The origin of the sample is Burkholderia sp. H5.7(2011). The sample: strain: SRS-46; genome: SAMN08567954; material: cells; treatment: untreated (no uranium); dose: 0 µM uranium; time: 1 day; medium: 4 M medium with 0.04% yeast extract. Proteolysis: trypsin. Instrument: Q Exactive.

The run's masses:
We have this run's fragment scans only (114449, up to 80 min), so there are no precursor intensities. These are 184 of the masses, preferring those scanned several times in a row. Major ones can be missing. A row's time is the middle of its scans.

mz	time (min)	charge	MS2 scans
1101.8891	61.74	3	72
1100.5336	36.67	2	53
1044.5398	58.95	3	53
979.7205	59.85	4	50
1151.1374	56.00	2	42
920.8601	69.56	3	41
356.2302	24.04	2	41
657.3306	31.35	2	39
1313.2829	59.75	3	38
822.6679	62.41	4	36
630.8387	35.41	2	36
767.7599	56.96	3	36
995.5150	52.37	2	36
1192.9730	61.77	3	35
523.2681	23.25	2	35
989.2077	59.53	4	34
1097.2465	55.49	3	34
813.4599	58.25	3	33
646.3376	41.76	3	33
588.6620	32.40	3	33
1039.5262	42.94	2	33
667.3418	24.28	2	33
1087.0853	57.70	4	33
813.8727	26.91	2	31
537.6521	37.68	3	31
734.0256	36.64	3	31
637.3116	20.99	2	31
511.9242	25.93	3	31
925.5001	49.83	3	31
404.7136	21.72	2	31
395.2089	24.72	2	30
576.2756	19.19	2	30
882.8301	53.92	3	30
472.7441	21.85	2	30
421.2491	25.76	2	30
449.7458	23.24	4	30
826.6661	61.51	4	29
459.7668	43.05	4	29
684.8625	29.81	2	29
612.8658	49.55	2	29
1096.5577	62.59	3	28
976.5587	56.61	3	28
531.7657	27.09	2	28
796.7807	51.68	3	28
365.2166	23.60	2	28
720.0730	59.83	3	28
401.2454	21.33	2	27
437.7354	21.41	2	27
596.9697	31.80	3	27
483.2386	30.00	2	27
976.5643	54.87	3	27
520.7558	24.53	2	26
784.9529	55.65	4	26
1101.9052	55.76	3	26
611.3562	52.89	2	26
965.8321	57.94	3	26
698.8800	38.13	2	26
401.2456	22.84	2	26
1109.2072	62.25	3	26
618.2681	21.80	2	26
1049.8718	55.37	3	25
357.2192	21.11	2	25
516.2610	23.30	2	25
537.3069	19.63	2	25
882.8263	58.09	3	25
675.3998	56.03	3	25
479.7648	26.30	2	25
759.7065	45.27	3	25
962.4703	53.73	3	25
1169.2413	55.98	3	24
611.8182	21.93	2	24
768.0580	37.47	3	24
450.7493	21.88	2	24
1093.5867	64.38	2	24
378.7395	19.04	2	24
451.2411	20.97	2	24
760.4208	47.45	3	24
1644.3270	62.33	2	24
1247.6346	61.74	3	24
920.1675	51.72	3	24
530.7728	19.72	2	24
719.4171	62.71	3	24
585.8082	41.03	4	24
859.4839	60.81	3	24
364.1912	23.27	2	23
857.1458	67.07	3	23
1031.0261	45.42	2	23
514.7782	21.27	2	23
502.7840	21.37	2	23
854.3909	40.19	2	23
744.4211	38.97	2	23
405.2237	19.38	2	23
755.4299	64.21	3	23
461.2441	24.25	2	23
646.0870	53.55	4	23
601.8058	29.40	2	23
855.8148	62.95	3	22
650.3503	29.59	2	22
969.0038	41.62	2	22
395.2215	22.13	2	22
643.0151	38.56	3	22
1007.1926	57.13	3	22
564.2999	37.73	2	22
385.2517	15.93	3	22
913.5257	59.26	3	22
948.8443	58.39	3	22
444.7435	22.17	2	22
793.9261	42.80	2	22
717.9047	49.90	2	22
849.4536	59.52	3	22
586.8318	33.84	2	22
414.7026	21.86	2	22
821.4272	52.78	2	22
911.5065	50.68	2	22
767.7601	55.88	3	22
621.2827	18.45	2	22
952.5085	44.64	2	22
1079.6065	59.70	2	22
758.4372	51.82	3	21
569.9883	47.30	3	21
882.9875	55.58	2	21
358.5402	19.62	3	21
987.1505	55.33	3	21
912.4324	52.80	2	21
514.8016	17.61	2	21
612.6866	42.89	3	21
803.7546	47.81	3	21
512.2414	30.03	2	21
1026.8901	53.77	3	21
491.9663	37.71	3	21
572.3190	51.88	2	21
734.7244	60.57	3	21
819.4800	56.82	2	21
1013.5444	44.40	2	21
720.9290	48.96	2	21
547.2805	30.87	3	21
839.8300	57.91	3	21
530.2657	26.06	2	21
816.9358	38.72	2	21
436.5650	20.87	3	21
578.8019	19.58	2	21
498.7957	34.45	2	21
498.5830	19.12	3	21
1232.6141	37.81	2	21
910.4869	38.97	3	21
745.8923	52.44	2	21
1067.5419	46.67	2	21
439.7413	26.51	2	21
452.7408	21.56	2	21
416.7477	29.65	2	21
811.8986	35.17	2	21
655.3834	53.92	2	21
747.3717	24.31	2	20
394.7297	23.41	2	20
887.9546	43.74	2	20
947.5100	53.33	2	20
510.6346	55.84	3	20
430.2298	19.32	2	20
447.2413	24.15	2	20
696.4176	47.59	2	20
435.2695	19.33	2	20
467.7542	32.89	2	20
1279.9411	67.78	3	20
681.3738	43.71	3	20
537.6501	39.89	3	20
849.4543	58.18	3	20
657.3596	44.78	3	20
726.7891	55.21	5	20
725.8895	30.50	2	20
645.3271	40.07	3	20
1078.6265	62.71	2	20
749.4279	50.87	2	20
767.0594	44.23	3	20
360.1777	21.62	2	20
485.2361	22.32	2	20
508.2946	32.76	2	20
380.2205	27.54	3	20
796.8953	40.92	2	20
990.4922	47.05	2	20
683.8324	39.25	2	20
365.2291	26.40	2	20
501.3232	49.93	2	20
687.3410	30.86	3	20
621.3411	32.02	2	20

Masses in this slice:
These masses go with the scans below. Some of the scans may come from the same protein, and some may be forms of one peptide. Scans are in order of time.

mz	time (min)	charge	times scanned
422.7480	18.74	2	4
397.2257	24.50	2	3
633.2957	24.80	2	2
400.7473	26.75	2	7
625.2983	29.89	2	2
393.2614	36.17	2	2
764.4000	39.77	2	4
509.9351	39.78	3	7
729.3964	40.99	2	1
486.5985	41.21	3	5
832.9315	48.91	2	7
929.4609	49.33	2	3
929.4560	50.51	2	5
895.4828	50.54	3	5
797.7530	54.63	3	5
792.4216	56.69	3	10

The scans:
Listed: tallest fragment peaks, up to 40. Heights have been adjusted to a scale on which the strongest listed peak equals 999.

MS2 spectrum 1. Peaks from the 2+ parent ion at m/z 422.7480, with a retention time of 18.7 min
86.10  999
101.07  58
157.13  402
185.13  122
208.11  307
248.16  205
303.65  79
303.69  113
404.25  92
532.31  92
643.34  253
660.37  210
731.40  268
Annotated peaks: {"immonium L/I": 86.10, "a(2)": 157.13, "y(7)": 731.40, "y(6)-17": 643.34, "y(6)": 660.37, "y(2)": 248.16, "b(2)": 185.13, "y(4)": 404.25, "y(5)": 532.31, "immonium Q": 101.07}
Candidate peptides:
#1 LAQQGVTK | 99%
Source protein: Carbamoyl phosphate synthase large chain (carB, A0AB74DFV7, Burkholderia ubonensis)

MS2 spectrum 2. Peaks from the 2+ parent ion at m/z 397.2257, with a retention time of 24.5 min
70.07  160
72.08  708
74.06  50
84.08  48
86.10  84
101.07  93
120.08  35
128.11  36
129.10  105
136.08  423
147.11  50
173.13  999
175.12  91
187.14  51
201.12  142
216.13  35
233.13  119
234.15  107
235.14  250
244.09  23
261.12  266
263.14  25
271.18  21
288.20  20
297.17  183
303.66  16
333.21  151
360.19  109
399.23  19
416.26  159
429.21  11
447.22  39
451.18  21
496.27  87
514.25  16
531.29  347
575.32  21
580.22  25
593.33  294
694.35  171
Annotated peaks: {"a(2)": 173.13, "immonium V": 72.08, "immonium Y": 136.08, "y(5)": 593.33, "int PY": 261.12, "int YV-28": 235.14, "y(5)(2+)": 297.17, "immonium P": 70.07, "y(3)": 333.21, "b(2)": 201.12, "int PY-28": 233.13, "int VPY": 360.19, "y(2)": 234.15, "y(1)-18": 129.10, "y(4)": 496.27, "a(1)": 74.06, "y(1)": 147.11, "immonium K-17": 84.08, "int PYVS": 447.22, "y(2)-18": 216.13, "int YV": 263.14, "y(5)-18": 575.32}
Candidate peptides:
#1 TVPYVSK | 98%
Source protein: Carbamoyl phosphate synthase large chain (carB, A0AB74DFV7, Burkholderia ubonensis)

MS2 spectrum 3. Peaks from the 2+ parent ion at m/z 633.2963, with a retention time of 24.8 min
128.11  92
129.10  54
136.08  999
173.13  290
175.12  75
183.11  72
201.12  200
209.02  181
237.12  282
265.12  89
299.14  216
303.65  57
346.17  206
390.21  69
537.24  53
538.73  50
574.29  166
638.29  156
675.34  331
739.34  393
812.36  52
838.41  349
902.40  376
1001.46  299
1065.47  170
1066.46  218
Annotated peaks: {"immonium Y": 136.08, "y(7)": 739.34, "y(8)": 902.40, "y(8)-64": 838.41, "y(7)-64": 675.34, "y(9)-64": 1001.46, "a(2)": 173.13, "int TY-28": 237.12, "b(3)-18": 346.17, "b(2)": 201.12, "y(9)": 1065.47, "y(6)-64": 574.29, "y(6)": 638.29, "int TY": 265.12, "y(1)": 175.12, "b(2)-18": 183.11, "y(4)": 390.21, "y(5)": 537.24}
Candidate peptides:
#1 VTYYTTM[+15.9949]SGAR | 99%
Source protein: Carbamoyl phosphate synthase large chain (carB, A0AB74DFV7, Burkholderia ubonensis)

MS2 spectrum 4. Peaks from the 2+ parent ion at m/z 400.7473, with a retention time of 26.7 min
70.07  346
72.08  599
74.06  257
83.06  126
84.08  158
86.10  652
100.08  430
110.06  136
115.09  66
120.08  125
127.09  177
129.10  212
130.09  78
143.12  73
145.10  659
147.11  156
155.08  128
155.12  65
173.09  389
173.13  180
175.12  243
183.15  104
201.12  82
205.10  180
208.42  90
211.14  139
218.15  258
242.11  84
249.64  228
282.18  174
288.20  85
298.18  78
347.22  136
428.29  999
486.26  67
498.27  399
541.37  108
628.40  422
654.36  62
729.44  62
Annotated peaks: {"y(4)": 428.29, "a(2)": 145.10, "immonium L/I": 86.10, "y(6)": 628.40, "b(2)": 173.09, "immonium P": 70.07, "y(2)": 218.15, "immonium T": 74.06, "y(1)-18": 129.10, "int PLA": 282.18, "immonium K-17": 84.08, "y(1)": 147.11, "int LP": 211.14, "b(2)-18": 155.08, "y(5)": 541.37, "int LP-28": 183.15, "b(3)-18": 242.11, "y(2)-17": 201.12, "y(1)-17": 130.09, "int SLP": 298.18}
Candidate peptides:
#1 ATSLPLAK | 99%
Source protein: Carbamoyl phosphate synthase large chain (carB, A0AB74DFV7, Burkholderia ubonensis)

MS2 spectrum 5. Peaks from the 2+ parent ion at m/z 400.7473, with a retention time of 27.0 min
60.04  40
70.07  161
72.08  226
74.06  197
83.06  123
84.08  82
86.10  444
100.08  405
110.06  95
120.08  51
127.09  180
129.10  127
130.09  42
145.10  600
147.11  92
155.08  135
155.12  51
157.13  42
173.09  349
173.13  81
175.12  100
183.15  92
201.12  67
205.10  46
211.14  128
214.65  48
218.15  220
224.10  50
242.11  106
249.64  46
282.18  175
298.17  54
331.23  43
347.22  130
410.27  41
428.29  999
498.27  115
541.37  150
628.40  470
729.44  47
Same precursor as scan 4 and at about the same time. Recurring here: scan 4's b(2), y(1), y(2), y(4), y(5) and y(6).
Annotated peaks: {"y(4)": 428.29, "a(2)": 145.10, "y(6)": 628.40, "immonium L/I": 86.10, "b(2)": 173.09, "y(2)": 218.15, "immonium T": 74.06, "int PLA": 282.18, "immonium P": 70.07, "y(5)": 541.37, "b(2)-18": 155.08, "int LP": 211.14, "y(1)-18": 129.10, "b(3)-18": 242.11, "y(1)": 147.11, "int LP-28": 183.15, "immonium K-17": 84.08, "y(2)-17": 201.12, "int SLP": 298.17, "y(4)(2+)": 214.65, "y(7)": 729.44, "y(3)": 331.23, "y(1)-17": 130.09, "y(4)-18": 410.27, "immonium S": 60.04}
Candidate peptides:
#1 ATSLPLAK | 99%
Source protein: Carbamoyl phosphate synthase large chain (carB, A0AB74DFV7, Burkholderia ubonensis)

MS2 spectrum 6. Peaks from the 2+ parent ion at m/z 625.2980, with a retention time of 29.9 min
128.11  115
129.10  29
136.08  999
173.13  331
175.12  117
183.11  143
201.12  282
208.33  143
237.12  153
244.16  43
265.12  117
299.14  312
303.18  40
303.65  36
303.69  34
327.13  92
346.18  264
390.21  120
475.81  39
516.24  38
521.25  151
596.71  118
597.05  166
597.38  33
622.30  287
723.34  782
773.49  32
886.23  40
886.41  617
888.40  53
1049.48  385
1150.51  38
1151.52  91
Compared with scan 3, this peptide measures about 16.00 Da lighter. Shared peaks include that scan's b(2), y(1) and y(4). Moved by the same mass: scan 3's y(5) to 521.25, y(6) to 622.30, y(7) to 723.34, y(8) to 886.41, y(9) to 1049.48.
Annotated peaks: {"immonium Y": 136.08, "y(7)": 723.34, "y(8)": 886.41, "y(9)": 1049.48, "a(2)": 173.13, "int YY-28": 299.14, "y(6)": 622.30, "b(2)": 201.12, "b(3)-18": 346.18, "int TY-28": 237.12, "y(5)": 521.25, "b(2)-18": 183.11, "y(4)": 390.21, "y(1)": 175.12, "int TY": 265.12, "int YY": 327.13, "y(3)": 303.18, "y(9)-18(2+)": 516.24, "y(10)": 1150.51}
Candidate peptides:
#1 VTYYTTMSGAR | 99%
Source protein: Carbamoyl phosphate synthase large chain (carB, A0AB74DFV7, Burkholderia ubonensis)

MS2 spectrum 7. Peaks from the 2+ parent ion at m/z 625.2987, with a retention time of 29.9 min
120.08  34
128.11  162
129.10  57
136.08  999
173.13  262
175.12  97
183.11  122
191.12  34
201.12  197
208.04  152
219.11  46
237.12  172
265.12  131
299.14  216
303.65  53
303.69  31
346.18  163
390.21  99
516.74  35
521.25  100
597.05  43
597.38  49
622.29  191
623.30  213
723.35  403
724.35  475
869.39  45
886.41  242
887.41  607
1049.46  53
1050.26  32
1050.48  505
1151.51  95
Same precursor as scan 6 and at about the same time. The peaks in common include that scan's b(2), y(1), y(4), y(5), y(6), y(7), y(8) and y(9).
Annotated peaks: {"immonium Y": 136.08, "y(7)": 723.35, "a(2)": 173.13, "y(8)": 886.41, "b(2)": 201.12, "y(6)": 622.29, "int TY-28": 237.12, "b(3)-18": 346.18, "int TY": 265.12, "b(2)-18": 183.11, "y(5)": 521.25, "y(4)": 390.21, "y(1)": 175.12, "y(9)": 1049.46, "y(8)-17": 869.39, "y(9)-17(2+)": 516.74}
Candidate peptides:
#1 VTYYTTMSGAR | 99%
Source protein: Carbamoyl phosphate synthase large chain (carB, A0AB74DFV7, Burkholderia ubonensis)

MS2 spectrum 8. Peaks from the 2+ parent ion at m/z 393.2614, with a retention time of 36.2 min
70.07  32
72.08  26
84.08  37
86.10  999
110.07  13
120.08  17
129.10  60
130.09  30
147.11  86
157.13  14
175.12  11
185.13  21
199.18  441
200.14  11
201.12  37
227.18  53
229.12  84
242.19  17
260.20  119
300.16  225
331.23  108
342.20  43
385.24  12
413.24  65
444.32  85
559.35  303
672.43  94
Annotated peaks: {"immonium L/I": 86.10, "a(2)": 199.18, "y(5)": 559.35, "int LDA": 300.16, "y(2)": 260.20, "y(6)": 672.43, "y(1)": 147.11, "y(4)": 444.32, "int LD": 229.12, "b(4)": 413.24, "y(1)-18": 129.10, "b(2)": 227.18, "b(3)": 342.20, "int LD-28": 201.12, "immonium K-17": 84.08, "y(1)-17": 130.09, "int AL": 185.13, "y(2)-18": 242.19, "int AL-28": 157.13, "a(4)": 385.24}
Candidate peptides:
#1 LLDALLK | 45%
#2 LIDAILK | 45%
Leucine and isoleucine cannot be told apart here.
Source protein: LysR family transcriptional regulator (WS90_15620, A0A103ZJM9, Burkholderia cepacia)

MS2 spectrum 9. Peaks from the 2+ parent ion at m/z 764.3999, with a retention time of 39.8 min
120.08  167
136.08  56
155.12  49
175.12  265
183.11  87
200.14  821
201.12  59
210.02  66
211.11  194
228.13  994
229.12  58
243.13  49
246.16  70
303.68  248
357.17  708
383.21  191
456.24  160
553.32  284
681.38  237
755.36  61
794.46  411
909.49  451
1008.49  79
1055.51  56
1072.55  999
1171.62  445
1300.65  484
Annotated peaks: {"y(9)": 1072.55, "b(2)": 228.13, "a(2)": 200.14, "b(3)": 357.17, "y(11)": 1300.65, "y(8)": 909.49, "y(10)": 1171.62, "y(7)": 794.46, "y(5)": 553.32, "y(1)": 175.12, "y(6)": 681.38, "b(2)-17": 211.11, "y(3)": 383.21, "b(4)": 456.24, "y(2)": 246.16, "int EV-28": 201.12, "int EV": 229.12, "immonium Y": 136.08, "y(9)-17": 1055.51, "int LE": 243.13}
Candidate peptides:
#1 NLEVYDLQGLHAR | 99%
Source protein: Carbamoyl phosphate synthase large chain (carB, A0AB74DFV7, Burkholderia ubonensis)

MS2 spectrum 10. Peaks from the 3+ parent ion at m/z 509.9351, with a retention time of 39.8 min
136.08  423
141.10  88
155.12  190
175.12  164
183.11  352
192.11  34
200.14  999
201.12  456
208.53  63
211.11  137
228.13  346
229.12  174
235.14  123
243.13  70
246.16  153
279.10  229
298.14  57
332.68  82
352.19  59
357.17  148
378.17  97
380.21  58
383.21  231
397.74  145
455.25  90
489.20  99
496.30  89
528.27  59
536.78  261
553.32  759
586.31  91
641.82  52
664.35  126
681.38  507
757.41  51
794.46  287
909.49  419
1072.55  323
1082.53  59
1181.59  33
The same neutral mass as scan 9, at another charge and at about the same time. The peaks in common include scan 9's y(1), y(2), y(3), y(5), y(6), y(7), y(8) and y(9).
Annotated peaks: {"a(2)": 200.14, "y(5)": 553.32, "y(6)": 681.38, "int EV-28": 201.12, "immonium Y": 136.08, "y(8)": 909.49, "b(2)": 228.13, "y(9)": 1072.55, "y(7)": 794.46, "y(9)(2+)": 536.78, "y(3)": 383.21, "int YD": 279.10, "int EV": 229.12, "y(1)": 175.12, "y(2)": 246.16, "b(3)": 357.17, "y(7)(2+)": 397.74, "b(2)-17": 211.11, "y(6)-17": 664.35, "int VYD": 378.17, "y(10)(2+)": 586.31, "y(8)(2+)": 455.25, "y(4)": 496.30, "y(6)-17(2+)": 332.68, "int LE": 243.13, "y(9)-17(2+)": 528.27, "b(11)(2+)": 641.82, "y(3)(2+)": 192.11}
Candidate peptides:
#1 NLEVYDLQGLHAR | 99%
Source protein: Carbamoyl phosphate synthase large chain (carB, A0AB74DFV7, Burkholderia ubonensis)

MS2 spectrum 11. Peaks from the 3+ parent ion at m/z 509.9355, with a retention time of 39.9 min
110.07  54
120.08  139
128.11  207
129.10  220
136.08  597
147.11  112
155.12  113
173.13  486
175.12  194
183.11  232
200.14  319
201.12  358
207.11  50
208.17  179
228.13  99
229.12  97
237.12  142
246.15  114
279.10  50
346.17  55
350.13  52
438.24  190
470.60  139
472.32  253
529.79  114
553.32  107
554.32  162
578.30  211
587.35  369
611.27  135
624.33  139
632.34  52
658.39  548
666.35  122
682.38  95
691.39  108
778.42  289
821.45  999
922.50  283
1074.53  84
The same neutral mass as scan 9, in a different charge state and at about the same time. Shared peaks include scan 9's b(2), y(1), y(2) and y(5).
Annotated peaks: {"immonium Y": 136.08, "a(2)": 200.14, "y(1)": 175.12, "b(4)-18": 438.24, "y(2)": 246.15, "y(5)": 553.32, "b(2)": 228.13, "immonium H": 110.07}
Candidate peptides:
#1 NLEVYDLQGLHAR | 90%
Source protein: Carbamoyl phosphate synthase large chain (carB, A0AB74DFV7, Burkholderia ubonensis)

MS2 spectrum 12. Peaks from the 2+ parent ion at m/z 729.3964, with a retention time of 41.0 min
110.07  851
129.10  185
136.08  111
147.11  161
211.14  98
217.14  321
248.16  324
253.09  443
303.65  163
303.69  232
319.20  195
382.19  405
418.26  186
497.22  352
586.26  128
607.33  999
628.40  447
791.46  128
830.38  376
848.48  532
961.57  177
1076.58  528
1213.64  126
Annotated peaks: {"y(11)(2+)": 607.33, "immonium H": 110.07, "y(8)": 848.48, "y(10)": 1076.58, "y(6)": 628.40, "int HD": 253.09, "b(3)": 382.19, "b(7)": 830.38, "b(4)": 497.22, "y(2)": 248.16, "a(2)": 217.14, "y(3)": 319.20, "y(4)": 418.26, "y(1)-18": 129.10, "y(9)": 961.57, "y(1)": 147.11, "y(7)": 791.46, "y(11)": 1213.64, "immonium Y": 136.08, "int PI": 211.14}
Candidate peptides:
#1 MLHDLGYPIVATK | 99%
Source protein: Carbamoyl phosphate synthase large chain (carB, A0AB74DFV7, Burkholderia ubonensis)

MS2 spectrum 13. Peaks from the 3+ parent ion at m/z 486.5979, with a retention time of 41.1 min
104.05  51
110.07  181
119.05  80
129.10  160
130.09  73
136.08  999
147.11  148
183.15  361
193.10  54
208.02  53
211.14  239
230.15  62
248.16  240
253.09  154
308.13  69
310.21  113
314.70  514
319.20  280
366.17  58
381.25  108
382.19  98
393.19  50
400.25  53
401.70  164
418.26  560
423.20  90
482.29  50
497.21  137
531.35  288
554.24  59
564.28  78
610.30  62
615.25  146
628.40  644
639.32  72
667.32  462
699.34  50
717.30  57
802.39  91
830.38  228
The same neutral mass as scan 12, in a different charge state and at about the same time. Recurring here: scan 12's b(3), b(4), b(7), y(1), y(2), y(3), y(4) and y(6).
Annotated peaks: {"immonium Y": 136.08, "y(6)": 628.40, "y(4)": 418.26, "y(6)(2+)": 314.70, "b(6)": 667.32, "int PI-28": 183.15, "y(5)": 531.35, "y(3)": 319.20, "y(2)": 248.16, "int PI": 211.14, "b(7)": 830.38, "immonium H": 110.07, "y(1)-18": 129.10, "int HD": 253.09, "y(1)": 147.11, "b(4)": 497.21, "int PIV": 310.21, "int PIVA": 381.25, "b(3)": 382.19, "a(7)": 802.39, "int HDLG": 423.20, "y(1)-17": 130.09, "a(6)": 639.32, "y(2)-18": 230.15, "b(5)": 610.30, "int LHD": 366.17, "y(4)-18": 400.25, "immonium M": 104.05, "int PIVAT": 482.29}
Candidate peptides:
#1 MLHDLGYPIVATK | 99%
Source protein: Carbamoyl phosphate synthase large chain (carB, A0AB74DFV7, Burkholderia ubonensis)

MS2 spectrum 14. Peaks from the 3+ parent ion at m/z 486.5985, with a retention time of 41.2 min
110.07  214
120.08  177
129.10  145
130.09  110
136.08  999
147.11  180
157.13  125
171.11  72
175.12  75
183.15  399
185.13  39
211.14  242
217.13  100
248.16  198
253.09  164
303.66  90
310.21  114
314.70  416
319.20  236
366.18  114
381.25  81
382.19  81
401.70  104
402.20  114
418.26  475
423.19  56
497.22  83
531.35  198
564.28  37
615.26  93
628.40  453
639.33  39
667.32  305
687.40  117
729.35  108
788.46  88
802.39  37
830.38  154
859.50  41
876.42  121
Same precursor as scan 13 and at about the same time. The peaks in common include that scan's b(7), y(1), y(2), y(3), y(4), y(5), y(6) and y(6)(2+).
Annotated peaks: {"immonium Y": 136.08, "y(4)": 418.26, "y(6)": 628.40, "y(6)(2+)": 314.70, "int PI-28": 183.15, "b(6)": 667.32, "int PI": 211.14, "y(3)": 319.20, "immonium H": 110.07, "y(5)": 531.35, "y(2)": 248.16, "y(1)": 147.11, "int HD": 253.09, "b(7)": 830.38, "y(1)-18": 129.10, "int PIV": 310.21, "int LHD": 366.18, "y(1)-17": 130.09, "a(2)": 217.13, "b(4)": 497.22, "int PIVA": 381.25, "b(3)": 382.19, "int LG": 171.11, "a(6)": 639.33, "a(7)": 802.39}
Candidate peptides:
#1 MLHDLGYPIVATK | 99%
Source protein: Carbamoyl phosphate synthase large chain (carB, A0AB74DFV7, Burkholderia ubonensis)

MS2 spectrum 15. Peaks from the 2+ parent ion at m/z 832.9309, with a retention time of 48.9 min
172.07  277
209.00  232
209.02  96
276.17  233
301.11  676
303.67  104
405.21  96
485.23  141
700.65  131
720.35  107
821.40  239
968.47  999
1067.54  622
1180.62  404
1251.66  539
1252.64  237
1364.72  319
Annotated peaks: {"y(8)": 968.47, "b(3)": 301.11, "y(9)": 1067.54, "y(11)": 1251.66, "y(10)": 1180.62, "y(12)": 1364.72, "b(2)": 172.07, "y(7)": 821.40, "y(2)": 276.17, "b(5)": 485.23, "y(6)": 720.35, "y(3)": 405.21}
Candidate peptides:
#1 NGEIALVFTTVDETR | 99%
Source protein: Carbamoyl phosphate synthase large chain (carB, A0AB74DFV7, Burkholderia ubonensis)

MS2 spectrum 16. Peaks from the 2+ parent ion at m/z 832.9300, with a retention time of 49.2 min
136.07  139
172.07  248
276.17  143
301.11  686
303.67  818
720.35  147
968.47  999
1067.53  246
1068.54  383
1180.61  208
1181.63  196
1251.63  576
Same precursor as scan 15 and at about the same time. Shared peaks include scan 15's b(2), b(3), y(2), y(6), y(8), y(9), y(10) and y(11).
Annotated peaks: {"y(8)": 968.47, "b(3)": 301.11, "y(11)": 1251.63, "b(2)": 172.07, "y(9)": 1067.53, "y(10)": 1180.61, "y(6)": 720.35, "y(2)": 276.17}
Candidate peptides:
#1 NGEIALVFTTVDETR | 99%
Source protein: Carbamoyl phosphate synthase large chain (carB, A0AB74DFV7, Burkholderia ubonensis)

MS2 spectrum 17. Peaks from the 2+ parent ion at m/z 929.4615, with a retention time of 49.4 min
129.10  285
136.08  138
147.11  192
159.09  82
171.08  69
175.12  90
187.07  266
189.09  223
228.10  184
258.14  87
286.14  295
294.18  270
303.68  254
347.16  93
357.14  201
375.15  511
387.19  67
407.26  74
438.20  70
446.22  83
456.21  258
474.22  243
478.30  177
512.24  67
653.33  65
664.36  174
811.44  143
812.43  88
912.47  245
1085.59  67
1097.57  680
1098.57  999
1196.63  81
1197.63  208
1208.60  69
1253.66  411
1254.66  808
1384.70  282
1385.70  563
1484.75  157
Annotated peaks: {"y(10)": 1097.57, "b(4)": 375.15, "y(12)": 1253.66, "int GEV": 286.14, "y(1)-18": 129.10, "y(13)": 1384.70, "y(2)": 294.18, "int GE": 187.07, "b(5)-18": 456.21, "y(8)": 912.47, "b(5)": 474.22, "b(2)": 189.09, "b(4)-18": 357.14, "y(1)": 147.11, "b(3)-18": 228.10, "y(4)": 478.30, "y(6)": 664.36, "y(7)": 811.44, "a(4)": 347.16, "a(5)": 446.22, "y(11)": 1196.63, "y(3)": 407.26, "b(2)-18": 171.08, "int TGEV": 387.19}
Candidate peptides:
#1 STGEVMGVGQTFGEALFK | 99%
Source protein: Carbamoyl phosphate synthase large chain (carB, A0AB74DFV7, Burkholderia ubonensis)

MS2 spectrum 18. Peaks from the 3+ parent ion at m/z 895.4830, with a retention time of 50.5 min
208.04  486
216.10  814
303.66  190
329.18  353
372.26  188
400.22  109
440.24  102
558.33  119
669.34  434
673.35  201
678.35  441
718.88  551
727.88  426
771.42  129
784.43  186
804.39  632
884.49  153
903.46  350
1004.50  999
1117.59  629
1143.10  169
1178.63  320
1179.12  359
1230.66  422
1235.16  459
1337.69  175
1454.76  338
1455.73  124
Annotated peaks: {"y(9)": 1004.50, "b(2)": 216.10, "y(7)": 804.39, "y(10)": 1117.59, "b(15)-18(2+)": 718.88, "y(24)(2+)": 1235.16, "b(14)(2+)": 678.35, "b(14)-18(2+)": 669.34, "b(15)(2+)": 727.88, "y(11)": 1230.66, "b(3)": 329.18, "y(8)": 903.46, "b(15)": 1454.76, "y(23)(2+)": 1178.63, "y(6)": 673.35, "y(3)": 372.26, "b(16)(2+)": 784.43, "b(14)-18": 1337.69, "y(22)(2+)": 1143.10, "b(9)": 884.49, "b(8)": 771.42, "y(5)": 558.33, "b(4)": 400.22}
Candidate peptides:
#1 SQLAAGSRLPESGTVLLTVMDADKPK | 99%
Source protein: Carbamoyl phosphate synthase large chain (carB, A0AB74DFV7, Burkholderia ubonensis)

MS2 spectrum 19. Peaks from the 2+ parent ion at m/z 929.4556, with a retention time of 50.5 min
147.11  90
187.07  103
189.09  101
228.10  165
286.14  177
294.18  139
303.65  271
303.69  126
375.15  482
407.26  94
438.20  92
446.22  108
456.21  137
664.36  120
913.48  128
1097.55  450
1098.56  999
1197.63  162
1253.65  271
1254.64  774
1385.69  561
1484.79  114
The same precursor as scan 17. The peaks in common include scan 17's b(2), b(4), y(1), y(2), y(3), y(6), y(10) and y(12).
Annotated peaks: {"b(4)": 375.15, "y(10)": 1097.55, "y(12)": 1253.65, "int GEV": 286.14, "b(3)-18": 228.10, "y(2)": 294.18, "b(5)-18": 456.21, "y(6)": 664.36, "b(2)": 189.09, "y(3)": 407.26, "y(1)": 147.11}
Candidate peptides:
#1 STGEVMGVGQTFGEALFK | 90%
Source protein: Carbamoyl phosphate synthase large chain (carB, A0AB74DFV7, Burkholderia ubonensis)

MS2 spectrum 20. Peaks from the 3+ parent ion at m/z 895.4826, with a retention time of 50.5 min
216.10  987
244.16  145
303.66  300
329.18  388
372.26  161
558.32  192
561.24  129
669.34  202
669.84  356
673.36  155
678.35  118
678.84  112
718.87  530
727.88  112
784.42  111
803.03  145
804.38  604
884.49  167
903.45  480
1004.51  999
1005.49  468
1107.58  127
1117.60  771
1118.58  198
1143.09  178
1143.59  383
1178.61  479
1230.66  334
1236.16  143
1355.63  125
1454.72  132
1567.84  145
The same precursor as scan 18 and at about the same time. The peaks in common include scan 18's y(6), y(7), y(8), y(9), y(10), y(11), y(22)(2+) and y(23)(2+).
Annotated peaks: {"y(9)": 1004.51, "b(2)": 216.10, "y(10)": 1117.60, "y(7)": 804.38, "b(15)-18(2+)": 718.87, "y(8)": 903.45, "y(23)(2+)": 1178.61, "b(3)": 329.18, "y(22)(2+) iso1": 1143.59, "b(14)-17(2+)": 669.84, "y(11)": 1230.66, "b(14)-18(2+)": 669.34, "y(5)": 558.32, "y(22)(2+)": 1143.09, "b(9)": 884.49, "y(3)": 372.26, "y(6)": 673.36, "y(2)": 244.16, "b(16)": 1567.84, "b(15)": 1454.72, "y(21)(2+)": 1107.58, "b(14)(2+)": 678.35, "b(15)(2+)": 727.88, "b(16)(2+)": 784.42}
Candidate peptides:
#1 SQLAAGSRLPESGTVLLTVMDADKPK | 99%
Source protein: Carbamoyl phosphate synthase large chain (carB, A0AB74DFV7, Burkholderia ubonensis)

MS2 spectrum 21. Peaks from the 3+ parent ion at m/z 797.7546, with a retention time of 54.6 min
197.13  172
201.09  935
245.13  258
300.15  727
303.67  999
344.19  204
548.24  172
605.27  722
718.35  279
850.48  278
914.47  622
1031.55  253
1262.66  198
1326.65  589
Annotated peaks: {"b(2)": 201.09, "b(3)": 300.15, "y(5)": 605.27, "y(8)": 914.47, "y(12)": 1326.65, "y(6)": 718.35, "y(8)-64": 850.48, "int FP": 245.13, "int VFP": 344.19, "y(4)": 548.24, "int PV": 197.13}
Candidate peptides:
#1 EAVFPFVKFPTVDPVLGPEM[+15.9949]R | 90%
Source protein: Carbamoyl phosphate synthase large chain (carB, A0AB74DFV7, Burkholderia ubonensis)

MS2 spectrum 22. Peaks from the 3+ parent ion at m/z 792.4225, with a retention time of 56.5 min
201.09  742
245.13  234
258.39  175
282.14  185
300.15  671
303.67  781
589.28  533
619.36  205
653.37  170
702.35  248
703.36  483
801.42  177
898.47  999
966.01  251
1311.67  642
Compared with scan 21, this peptide measures about 16.00 Da lighter. The peaks in common include scan 21's b(2) and b(3). Moved by the same mass: that scan's y(5) to 589.28, y(6) to 702.35, y(8) to 898.47.
Annotated peaks: {"y(8)": 898.47, "b(2)": 201.09, "b(3)": 300.15, "y(5)": 589.28, "y(6)": 702.35, "int FP": 245.13, "int PFVKF": 619.36, "b(3)-18": 282.14, "y(7)": 801.42}
Candidate peptides:
#1 EAVFPFVKFPTVDPVLGPEMR | 90%
Source protein: Carbamoyl phosphate synthase large chain (carB, A0AB74DFV7, Burkholderia ubonensis)

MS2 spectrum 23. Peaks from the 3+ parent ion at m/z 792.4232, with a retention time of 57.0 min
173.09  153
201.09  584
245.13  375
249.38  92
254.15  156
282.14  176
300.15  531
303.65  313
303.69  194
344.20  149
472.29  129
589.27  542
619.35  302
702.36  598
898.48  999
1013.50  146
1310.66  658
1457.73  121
The same precursor as scan 22 and at about the same time. Recurring here: scan 22's b(2), b(3), y(5), y(6) and y(8).
Annotated peaks: {"y(8)": 898.48, "y(12)": 1310.66, "y(6)": 702.36, "b(2)": 201.09, "y(5)": 589.27, "b(3)": 300.15, "int FP": 245.13, "b(3)-18": 282.14, "a(2)": 173.09, "int VFP": 344.20, "y(9)": 1013.50, "int PFVK": 472.29, "y(13)": 1457.73}
Candidate peptides:
#1 EAVFPFVKFPTVDPVLGPEMR | 90%
Source protein: Carbamoyl phosphate synthase large chain (carB, A0AB74DFV7, Burkholderia ubonensis)

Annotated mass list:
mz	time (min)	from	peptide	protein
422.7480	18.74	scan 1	LAQQGVTK	carB
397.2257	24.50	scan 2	TVPYVSK	carB
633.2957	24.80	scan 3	VTYYTTM[+15.9949]SGAR	carB
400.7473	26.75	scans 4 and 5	ATSLPLAK	carB
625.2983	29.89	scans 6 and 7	VTYYTTMSGAR	carB
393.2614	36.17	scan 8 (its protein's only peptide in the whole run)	LLDALLK (I or L uncertain)	LysR family transcriptional regulator (A0A103ZJM9) (rests on one peptide)
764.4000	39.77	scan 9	NLEVYDLQGLHAR	carB
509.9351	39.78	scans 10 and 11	NLEVYDLQGLHAR	carB
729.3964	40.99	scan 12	MLHDLGYPIVATK	carB
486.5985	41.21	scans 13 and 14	MLHDLGYPIVATK	carB
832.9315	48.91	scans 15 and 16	NGEIALVFTTVDETR	carB
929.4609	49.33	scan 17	STGEVMGVGQTFGEALFK	carB
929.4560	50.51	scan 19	STGEVMGVGQTFGEALFK	carB
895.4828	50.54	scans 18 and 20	SQLAAGSRLPESGTVLLTVMDADKPK	carB
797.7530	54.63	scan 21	EAVFPFVKFPTVDPVLGPEM[+15.9949]R	carB
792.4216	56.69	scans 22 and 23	EAVFPFVKFPTVDPVLGPEMR	carB

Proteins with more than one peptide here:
- Scans 1, 2, 3, 4, 5, 6, 7, 9, 10, 11, 12, 13, 14, 15, 16, 17, 18, 19, 20, 21, 22 and 23: 10 peptides of Carbamoyl phosphate synthase large chain (carB, A0AB74DFV7, Burkholderia ubonensis). These scans cover residues 859-873, 884-891, 902-966, 973-985, 1017-1031, 1049-1059 and 1070-1082 of its 1084 residues.